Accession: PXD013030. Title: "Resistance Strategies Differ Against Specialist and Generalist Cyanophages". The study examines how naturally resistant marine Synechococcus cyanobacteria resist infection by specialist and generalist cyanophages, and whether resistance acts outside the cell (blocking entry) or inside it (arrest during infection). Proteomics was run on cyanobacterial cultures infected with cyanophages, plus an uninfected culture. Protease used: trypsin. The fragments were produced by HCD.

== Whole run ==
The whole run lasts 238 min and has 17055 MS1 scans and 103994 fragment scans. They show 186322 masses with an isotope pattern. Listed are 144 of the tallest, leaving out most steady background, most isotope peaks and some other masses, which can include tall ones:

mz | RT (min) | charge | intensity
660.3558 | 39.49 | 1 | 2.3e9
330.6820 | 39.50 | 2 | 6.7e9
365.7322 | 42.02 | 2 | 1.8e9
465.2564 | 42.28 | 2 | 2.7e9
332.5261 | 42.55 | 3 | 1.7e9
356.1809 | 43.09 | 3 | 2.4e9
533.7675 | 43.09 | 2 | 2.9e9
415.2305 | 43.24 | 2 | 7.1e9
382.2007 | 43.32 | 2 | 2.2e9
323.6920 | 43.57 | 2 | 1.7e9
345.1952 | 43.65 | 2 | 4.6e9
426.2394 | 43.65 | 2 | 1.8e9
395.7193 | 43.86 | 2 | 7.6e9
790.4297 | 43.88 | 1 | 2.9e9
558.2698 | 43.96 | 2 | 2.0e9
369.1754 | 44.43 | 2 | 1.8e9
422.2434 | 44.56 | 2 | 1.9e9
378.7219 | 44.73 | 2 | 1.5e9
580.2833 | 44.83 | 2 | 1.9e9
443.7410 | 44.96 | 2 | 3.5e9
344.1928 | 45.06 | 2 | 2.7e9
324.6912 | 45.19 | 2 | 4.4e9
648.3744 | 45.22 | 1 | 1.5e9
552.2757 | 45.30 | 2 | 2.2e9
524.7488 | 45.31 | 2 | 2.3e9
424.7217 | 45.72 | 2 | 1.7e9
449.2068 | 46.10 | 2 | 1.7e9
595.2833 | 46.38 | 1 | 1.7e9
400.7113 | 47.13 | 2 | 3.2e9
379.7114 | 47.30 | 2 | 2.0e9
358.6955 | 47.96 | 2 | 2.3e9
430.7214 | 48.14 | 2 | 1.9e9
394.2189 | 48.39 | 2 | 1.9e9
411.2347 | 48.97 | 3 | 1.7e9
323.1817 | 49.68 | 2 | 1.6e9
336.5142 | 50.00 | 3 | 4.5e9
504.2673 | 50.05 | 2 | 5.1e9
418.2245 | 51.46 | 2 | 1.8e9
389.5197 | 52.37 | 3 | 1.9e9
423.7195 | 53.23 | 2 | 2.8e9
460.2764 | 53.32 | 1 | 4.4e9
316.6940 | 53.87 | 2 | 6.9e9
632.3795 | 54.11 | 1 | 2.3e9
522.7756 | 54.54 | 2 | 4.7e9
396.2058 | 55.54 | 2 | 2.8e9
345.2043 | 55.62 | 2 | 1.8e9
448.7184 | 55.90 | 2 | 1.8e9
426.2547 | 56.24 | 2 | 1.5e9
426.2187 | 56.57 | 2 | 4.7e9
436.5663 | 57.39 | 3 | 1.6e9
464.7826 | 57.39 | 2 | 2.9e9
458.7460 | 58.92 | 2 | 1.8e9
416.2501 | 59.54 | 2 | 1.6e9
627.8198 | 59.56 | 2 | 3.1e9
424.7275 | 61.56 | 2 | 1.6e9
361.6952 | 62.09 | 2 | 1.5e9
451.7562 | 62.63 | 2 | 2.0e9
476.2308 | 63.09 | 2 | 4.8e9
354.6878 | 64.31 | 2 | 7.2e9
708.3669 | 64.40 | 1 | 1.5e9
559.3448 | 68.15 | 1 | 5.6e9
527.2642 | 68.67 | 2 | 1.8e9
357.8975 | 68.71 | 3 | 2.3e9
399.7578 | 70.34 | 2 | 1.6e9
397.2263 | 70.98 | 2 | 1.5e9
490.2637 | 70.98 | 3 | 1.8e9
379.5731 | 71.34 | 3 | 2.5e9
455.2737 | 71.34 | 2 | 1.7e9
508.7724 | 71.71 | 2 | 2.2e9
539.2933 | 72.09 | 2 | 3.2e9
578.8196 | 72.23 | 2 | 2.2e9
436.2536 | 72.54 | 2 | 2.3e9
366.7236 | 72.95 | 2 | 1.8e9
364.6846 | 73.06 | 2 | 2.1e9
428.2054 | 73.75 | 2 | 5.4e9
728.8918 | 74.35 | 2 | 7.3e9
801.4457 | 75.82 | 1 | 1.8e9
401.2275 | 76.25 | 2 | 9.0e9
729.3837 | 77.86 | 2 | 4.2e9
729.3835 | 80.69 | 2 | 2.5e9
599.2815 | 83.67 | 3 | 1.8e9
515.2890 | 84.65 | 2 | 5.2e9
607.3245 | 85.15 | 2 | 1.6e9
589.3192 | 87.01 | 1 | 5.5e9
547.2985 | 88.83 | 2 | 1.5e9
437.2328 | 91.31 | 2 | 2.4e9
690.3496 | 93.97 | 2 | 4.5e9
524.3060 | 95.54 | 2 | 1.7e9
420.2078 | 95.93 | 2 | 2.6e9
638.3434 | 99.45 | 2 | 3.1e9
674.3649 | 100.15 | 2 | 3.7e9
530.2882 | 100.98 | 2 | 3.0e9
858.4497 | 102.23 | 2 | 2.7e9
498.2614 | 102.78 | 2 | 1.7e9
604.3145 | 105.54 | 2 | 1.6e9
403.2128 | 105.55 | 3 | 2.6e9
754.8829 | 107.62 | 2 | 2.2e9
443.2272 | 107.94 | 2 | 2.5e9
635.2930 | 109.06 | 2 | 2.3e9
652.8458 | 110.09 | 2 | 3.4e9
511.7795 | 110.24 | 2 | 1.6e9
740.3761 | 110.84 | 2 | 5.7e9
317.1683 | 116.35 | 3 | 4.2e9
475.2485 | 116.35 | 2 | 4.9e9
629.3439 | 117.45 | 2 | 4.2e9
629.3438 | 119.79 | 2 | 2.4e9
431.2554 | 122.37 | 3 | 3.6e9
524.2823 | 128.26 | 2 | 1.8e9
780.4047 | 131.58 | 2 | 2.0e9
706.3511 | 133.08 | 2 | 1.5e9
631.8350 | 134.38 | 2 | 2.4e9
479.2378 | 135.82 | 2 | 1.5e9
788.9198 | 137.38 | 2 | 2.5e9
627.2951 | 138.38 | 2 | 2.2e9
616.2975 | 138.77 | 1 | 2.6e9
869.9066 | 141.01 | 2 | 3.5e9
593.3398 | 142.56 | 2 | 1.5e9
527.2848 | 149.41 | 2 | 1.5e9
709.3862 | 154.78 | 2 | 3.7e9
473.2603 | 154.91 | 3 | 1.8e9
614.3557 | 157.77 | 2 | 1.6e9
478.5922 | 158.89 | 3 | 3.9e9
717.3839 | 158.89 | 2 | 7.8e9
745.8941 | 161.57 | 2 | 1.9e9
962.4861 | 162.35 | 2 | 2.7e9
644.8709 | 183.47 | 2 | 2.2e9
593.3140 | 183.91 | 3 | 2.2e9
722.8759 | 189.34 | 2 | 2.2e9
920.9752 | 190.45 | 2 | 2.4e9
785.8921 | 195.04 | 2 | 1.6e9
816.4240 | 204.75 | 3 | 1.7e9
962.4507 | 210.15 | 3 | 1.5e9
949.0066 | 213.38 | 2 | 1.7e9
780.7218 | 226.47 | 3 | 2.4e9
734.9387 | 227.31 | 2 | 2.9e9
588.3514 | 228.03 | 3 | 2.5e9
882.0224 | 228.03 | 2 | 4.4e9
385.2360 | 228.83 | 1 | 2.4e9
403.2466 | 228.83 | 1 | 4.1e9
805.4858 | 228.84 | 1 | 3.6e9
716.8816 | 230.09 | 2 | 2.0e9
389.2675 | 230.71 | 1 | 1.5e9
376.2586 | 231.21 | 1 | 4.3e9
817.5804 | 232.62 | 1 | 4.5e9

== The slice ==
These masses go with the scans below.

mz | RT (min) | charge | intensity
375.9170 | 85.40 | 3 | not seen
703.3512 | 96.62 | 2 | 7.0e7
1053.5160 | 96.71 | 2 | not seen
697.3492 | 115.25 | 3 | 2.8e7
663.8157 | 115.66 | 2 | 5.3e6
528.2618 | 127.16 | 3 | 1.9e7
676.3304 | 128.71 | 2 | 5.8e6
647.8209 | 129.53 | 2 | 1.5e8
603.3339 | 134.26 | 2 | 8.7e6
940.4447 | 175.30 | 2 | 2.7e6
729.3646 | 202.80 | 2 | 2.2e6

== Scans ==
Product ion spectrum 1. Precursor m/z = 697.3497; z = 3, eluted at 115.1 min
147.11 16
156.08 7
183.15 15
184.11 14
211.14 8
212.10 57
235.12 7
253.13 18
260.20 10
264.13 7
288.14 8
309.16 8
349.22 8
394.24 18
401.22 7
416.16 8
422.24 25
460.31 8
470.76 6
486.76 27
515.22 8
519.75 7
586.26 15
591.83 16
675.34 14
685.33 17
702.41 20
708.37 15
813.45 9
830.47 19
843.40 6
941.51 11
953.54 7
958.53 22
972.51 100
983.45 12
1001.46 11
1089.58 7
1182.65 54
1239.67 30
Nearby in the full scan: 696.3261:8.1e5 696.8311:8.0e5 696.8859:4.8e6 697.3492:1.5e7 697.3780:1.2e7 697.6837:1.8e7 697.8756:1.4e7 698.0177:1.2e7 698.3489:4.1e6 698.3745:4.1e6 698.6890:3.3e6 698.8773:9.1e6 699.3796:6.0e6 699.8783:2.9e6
Plausible peptides: {"YDHVAVGTGTMQQNQSLIK": "99%"}
Fragment ions: y(1) (147.11), y(2) (260.20), b(3) (416.16), y(4) (460.31), y(8)-H2O++ (470.76), b(4) (515.22), b(5) (586.26), b(6) (685.33), y(6) (702.41), y(7)-NH3 (813.45), y(7) (830.47), b(8) (843.40), y(8)-NH3 (941.51), y(8) (958.53), b(10)-H2O (983.45), b(10) (1001.46), y(9) (1089.58)

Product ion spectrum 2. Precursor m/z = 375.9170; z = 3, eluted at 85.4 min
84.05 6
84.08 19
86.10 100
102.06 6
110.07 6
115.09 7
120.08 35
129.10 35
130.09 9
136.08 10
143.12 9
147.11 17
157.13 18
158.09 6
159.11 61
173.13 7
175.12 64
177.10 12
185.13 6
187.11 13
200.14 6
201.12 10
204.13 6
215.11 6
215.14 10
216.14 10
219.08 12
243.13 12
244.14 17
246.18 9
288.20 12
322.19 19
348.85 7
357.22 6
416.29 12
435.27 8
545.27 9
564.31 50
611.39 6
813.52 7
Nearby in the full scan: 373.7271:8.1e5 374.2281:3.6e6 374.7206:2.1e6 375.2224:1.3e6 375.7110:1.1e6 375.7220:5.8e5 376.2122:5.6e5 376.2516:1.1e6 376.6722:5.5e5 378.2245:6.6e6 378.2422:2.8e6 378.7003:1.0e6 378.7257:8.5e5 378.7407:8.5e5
Plausible peptides: {"LAKLAGGVAVVK": "99%"}
Fragment ions: imm. K-NH3 (84.08), imm. L/I (86.10), y(1)-H2O (129.10), y(1)-NH3 (130.09), y(1) (147.11), a(2) (157.13), y(3)++ (173.13), b(2) (185.13), y(2) (246.18), y(4) (416.29), b(7) (611.39), y(9) (813.52)

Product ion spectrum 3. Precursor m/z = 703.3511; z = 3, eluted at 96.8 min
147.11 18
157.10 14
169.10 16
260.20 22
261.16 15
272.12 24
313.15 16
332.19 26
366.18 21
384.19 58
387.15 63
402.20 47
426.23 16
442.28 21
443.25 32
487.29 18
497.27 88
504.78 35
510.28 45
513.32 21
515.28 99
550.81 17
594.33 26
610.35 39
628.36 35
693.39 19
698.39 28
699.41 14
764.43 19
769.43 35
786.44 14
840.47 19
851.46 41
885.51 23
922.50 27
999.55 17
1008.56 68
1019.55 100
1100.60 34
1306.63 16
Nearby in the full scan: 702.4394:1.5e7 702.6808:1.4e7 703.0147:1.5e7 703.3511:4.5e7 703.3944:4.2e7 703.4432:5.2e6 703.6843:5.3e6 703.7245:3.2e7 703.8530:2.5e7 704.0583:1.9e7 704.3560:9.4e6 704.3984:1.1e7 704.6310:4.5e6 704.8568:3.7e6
Plausible peptides: unknown

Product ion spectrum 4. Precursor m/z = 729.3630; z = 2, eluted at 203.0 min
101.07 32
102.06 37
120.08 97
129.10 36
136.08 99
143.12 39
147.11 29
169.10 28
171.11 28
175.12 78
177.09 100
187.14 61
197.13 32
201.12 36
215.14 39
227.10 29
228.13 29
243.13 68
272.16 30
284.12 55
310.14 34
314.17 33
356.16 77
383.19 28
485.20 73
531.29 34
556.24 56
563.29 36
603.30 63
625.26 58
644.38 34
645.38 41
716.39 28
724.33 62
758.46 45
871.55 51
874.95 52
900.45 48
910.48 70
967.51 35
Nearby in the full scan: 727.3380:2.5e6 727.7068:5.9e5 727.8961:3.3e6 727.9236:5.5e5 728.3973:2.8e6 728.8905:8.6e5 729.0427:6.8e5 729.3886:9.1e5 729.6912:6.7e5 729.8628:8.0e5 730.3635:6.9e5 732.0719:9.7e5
Plausible peptides: {"[Gln->pyro-Glu]-QMLEASVLPETVSA": "90%"}
Fragment ions: imm. Q (101.07), imm. E (102.06), y(2) (177.09), internal LEA (314.17), b(3) (356.16), b(4) (485.20), b(5) (556.24), y(6) (603.30), b(6)-H2O (625.26), y(7) (716.39), b(7)-H2O (724.33)

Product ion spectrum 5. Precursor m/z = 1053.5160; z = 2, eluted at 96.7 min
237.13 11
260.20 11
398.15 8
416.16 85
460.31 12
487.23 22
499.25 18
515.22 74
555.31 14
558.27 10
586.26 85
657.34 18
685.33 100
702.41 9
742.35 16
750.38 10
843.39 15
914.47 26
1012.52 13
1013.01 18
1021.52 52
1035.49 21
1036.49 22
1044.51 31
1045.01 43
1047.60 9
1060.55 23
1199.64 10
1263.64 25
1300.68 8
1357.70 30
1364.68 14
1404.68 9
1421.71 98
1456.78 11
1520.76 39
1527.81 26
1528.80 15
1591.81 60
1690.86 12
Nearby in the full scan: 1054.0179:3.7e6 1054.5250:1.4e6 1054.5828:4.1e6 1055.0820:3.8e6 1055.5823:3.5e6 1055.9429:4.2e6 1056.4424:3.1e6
Relative to scan 1, this peptide measures about 15.99 Da heavier. Shared peaks include that scan's b(3), b(4), b(5), b(6), b(8), y(2), y(4) and y(6).
Plausible peptides: {"YDHVAVGTGTM[Oxidation]QQNQSLIK": "99%"}
Fragment ions: internal HV (237.13), y(2) (260.20), b(3)-H2O (398.15), b(3) (416.16), y(4) (460.31), a(4) (487.23), b(4) (515.22), a(5) (558.27), b(5) (586.26), a(6) (657.34), b(6) (685.33), y(6) (702.41), b(7) (742.35), b(8) (843.39), y(17)++ (914.47), precursor-CH4SO++ (1021.52), precursor-H2O++ (1044.51), precursor-NH3++ (1045.01), y(11)-CH4SO (1199.64), y(11) (1263.64), y(12)-CH4SO (1300.68), y(13)-CH4SO (1357.70), y(12) (1364.68), y(13)-NH3 (1404.68), y(13) (1421.71), y(14)-CH4SO (1456.78), y(14) (1520.76), y(15)-CH4SO (1527.81), y(15) (1591.81), y(16) (1690.86)

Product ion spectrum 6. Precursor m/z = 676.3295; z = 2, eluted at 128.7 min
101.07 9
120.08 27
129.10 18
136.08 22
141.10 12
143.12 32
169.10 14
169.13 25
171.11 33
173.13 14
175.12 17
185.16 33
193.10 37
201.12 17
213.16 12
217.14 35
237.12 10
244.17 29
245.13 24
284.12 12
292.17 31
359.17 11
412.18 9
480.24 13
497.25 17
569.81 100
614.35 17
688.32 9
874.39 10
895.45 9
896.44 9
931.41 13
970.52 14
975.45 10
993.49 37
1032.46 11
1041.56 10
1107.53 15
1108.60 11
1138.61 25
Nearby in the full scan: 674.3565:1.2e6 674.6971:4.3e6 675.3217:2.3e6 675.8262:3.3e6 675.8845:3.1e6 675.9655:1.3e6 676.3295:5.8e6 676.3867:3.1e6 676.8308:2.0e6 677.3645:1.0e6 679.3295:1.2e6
Plausible peptides: {"LMNPTTDVFE[Carbamidomethyl]K": "35%"}
Fragment ions: imm. F (120.08), y(1)-H2O (129.10), a(2) (217.14), b(2) (245.13), b(3) (359.17), y(3) (480.24), y(8)++ (497.25), y(7) (896.44), y(8) (993.49), y(9) (1107.53)

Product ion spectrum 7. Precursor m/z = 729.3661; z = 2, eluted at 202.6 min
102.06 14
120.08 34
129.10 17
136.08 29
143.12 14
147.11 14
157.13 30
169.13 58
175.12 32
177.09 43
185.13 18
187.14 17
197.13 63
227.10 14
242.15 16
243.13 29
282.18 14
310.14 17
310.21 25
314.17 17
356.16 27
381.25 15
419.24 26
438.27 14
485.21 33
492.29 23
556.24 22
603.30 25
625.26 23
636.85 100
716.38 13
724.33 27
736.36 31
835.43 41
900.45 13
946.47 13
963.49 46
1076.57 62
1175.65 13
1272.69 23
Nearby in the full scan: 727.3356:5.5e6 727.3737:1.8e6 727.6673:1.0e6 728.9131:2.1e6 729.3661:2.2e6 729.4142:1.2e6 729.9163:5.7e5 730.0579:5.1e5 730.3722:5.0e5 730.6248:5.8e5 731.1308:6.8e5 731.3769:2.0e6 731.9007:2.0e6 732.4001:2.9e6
The same precursor as scan 4 and at about the same time. Recurring here: scan 4's b(3), b(4), b(5), y(2), y(6) and y(7).
Plausible peptides: {"[Gln->pyro-Glu]-QMLEASVLPETVSA": "90%"}
Fragment ions: imm. E (102.06), y(2) (177.09), b(3) (356.16), b(4) (485.21), b(5) (556.24), y(6) (603.30), b(6)-H2O (625.26), y(7) (716.38), b(7)-H2O (724.33)
Probable co-eluting peptide: ALPVLQVEDGFLR [z=2] - y(1) (175.12), b(2) (185.13), b(3) (282.18), b(4) (381.25), y(4) (492.29), y(6) (736.36), y(7) (835.43), y(8) (963.49), y(9) (1076.57), y(10) (1175.65), y(11) (1272.69)

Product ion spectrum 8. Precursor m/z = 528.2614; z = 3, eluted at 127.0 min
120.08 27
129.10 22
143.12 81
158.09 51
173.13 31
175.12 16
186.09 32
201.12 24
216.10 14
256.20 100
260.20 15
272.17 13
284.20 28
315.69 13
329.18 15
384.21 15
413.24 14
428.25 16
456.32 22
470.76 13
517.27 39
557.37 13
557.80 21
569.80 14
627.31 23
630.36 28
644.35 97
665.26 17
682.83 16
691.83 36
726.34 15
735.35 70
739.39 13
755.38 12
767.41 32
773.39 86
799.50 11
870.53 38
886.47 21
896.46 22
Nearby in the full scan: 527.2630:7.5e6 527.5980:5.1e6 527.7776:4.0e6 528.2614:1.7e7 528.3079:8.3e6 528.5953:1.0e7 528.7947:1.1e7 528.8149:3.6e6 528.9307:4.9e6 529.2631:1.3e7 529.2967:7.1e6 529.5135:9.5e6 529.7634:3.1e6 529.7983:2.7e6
Plausible peptides: {"LSEDELEHLSGTPR": "99%"}
Fragment ions: y(1)-NH3 (158.09), a(2) (173.13), y(1) (175.12), b(2) (201.12), y(2) (272.17), y(7)++ (384.21), y(5) (517.27), y(10)++ (569.80), y(11)++ (627.31), y(6) (630.36), y(12)-H2O++ (682.83), y(12)++ (691.83), y(13)-H2O++ (726.34), y(13)++ (735.35), y(7) (767.41), y(8) (896.46)

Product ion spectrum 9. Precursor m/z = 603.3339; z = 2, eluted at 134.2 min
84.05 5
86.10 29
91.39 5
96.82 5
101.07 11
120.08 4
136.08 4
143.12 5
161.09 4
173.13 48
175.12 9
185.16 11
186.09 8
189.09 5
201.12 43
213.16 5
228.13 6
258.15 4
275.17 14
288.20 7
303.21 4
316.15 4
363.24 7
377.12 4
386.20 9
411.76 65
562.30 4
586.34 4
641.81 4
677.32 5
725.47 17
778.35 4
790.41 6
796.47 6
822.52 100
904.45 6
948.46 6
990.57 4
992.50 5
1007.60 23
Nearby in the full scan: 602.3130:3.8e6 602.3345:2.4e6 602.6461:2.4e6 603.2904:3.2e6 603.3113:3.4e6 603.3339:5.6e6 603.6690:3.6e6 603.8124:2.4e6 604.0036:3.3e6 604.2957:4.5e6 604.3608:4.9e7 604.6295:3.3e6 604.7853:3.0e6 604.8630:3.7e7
Plausible peptides: unidentified

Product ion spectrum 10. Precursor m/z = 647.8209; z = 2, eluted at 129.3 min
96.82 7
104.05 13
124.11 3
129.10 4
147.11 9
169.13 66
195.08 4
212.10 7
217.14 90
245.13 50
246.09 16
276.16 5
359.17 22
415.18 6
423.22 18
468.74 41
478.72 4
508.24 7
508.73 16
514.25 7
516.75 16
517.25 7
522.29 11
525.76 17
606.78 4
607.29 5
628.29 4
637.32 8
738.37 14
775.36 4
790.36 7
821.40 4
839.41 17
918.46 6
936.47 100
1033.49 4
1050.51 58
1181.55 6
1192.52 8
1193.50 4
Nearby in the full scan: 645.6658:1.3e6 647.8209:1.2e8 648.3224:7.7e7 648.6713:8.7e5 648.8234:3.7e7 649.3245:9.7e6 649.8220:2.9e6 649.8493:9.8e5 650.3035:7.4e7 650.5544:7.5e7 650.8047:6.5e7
Plausible peptides: {"LMNPTTDVFEK": "99%"}
Fragment ions: imm. M (104.05), y(1)-H2O (129.10), y(1) (147.11), internal NP (212.10), a(2) (217.14), b(2) (245.13), internal MN (246.09), y(2) (276.16), b(3) (359.17), internal PTTD (415.18), y(3) (423.22), y(8)++ (468.74), internal PTTDV (514.25), y(9)-H2O++ (516.75), y(9)-NH3++ (517.25), y(4) (522.29), y(9)++ (525.76), y(5) (637.32), y(6) (738.37), y(7)-H2O (821.40), y(7) (839.41), y(8)-H2O (918.46), y(8) (936.47), y(9)-NH3 (1033.49), y(9) (1050.51), y(10) (1181.55)

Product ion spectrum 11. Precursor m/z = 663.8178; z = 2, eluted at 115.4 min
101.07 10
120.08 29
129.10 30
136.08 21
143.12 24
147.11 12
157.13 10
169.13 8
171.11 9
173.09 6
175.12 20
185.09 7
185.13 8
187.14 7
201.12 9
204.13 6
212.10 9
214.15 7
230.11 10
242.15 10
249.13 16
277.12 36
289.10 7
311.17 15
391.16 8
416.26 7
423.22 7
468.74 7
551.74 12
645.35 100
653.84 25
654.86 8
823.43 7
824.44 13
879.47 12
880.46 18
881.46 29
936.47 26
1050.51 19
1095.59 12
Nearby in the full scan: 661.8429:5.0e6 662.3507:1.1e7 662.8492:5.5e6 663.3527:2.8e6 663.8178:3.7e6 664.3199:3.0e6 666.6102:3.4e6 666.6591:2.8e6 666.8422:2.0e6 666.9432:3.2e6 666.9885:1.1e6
Plausible peptides: {"LM[Dioxidation]NPTTDVFEK": "40%"}
Fragment ions: imm. F (120.08), y(1)-H2O (129.10), y(1) (147.11), a(2) (249.13), b(2) (277.12), b(3) (391.16), y(3) (423.22), y(8)++ (468.74), y(8) (936.47), y(9) (1050.51)

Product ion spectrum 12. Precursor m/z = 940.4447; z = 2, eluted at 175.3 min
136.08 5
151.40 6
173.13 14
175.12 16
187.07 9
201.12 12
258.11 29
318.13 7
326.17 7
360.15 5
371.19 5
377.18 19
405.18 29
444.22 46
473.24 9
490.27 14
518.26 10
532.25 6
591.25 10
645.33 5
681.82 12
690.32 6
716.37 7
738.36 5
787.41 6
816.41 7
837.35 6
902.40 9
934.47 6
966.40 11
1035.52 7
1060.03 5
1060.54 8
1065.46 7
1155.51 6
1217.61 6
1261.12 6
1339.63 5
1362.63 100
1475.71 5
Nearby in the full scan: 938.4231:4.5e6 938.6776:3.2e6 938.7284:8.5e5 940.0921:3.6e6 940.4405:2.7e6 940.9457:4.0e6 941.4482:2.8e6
Plausible peptides: {"GEAFIPDDTFAAINNER": "99%"}
Fragment ions: y(1) (175.12), b(2) (187.07), b(3) (258.11), internal IPD (326.17), a(4) (377.18), b(4) (405.18), internal FIPD (473.24), a(5) (490.27), b(5) (518.26), y(4) (532.25), y(5) (645.33), y(12)++ (681.82), y(6) (716.37), y(13)++ (738.36), y(7) (787.41), y(8) (934.47), y(9) (1035.52), y(12) (1362.63), y(13) (1475.71)
Probable co-eluting peptide: TTDVTGQITAFTADDGSAVEM[Oxidation]VM[Oxidation]PGDR [z=3] - b(3) (318.13), y(4) (444.22), y(5) (591.25), y(6) (690.32), b(8) (816.41), y(7) (837.35), y(8) (966.40)

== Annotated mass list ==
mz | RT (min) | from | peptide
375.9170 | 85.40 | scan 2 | LAKLAGGVAVVK
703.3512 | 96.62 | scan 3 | unknown
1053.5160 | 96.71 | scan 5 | YDHVAVGTGTM[Oxidation]QQNQSLIK
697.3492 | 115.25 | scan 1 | YDHVAVGTGTMQQNQSLIK
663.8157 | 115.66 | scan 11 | LM[Dioxidation]NPTTDVFEK (only a guess)
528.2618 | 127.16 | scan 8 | LSEDELEHLSGTPR
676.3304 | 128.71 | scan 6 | LMNPTTDVFE[Carbamidomethyl]K (only a guess)
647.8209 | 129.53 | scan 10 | LMNPTTDVFEK
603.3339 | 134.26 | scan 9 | unknown
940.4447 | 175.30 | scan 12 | GEAFIPDDTFAAINNER
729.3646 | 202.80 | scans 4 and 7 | [Gln->pyro-Glu]-QMLEASVLPETVSA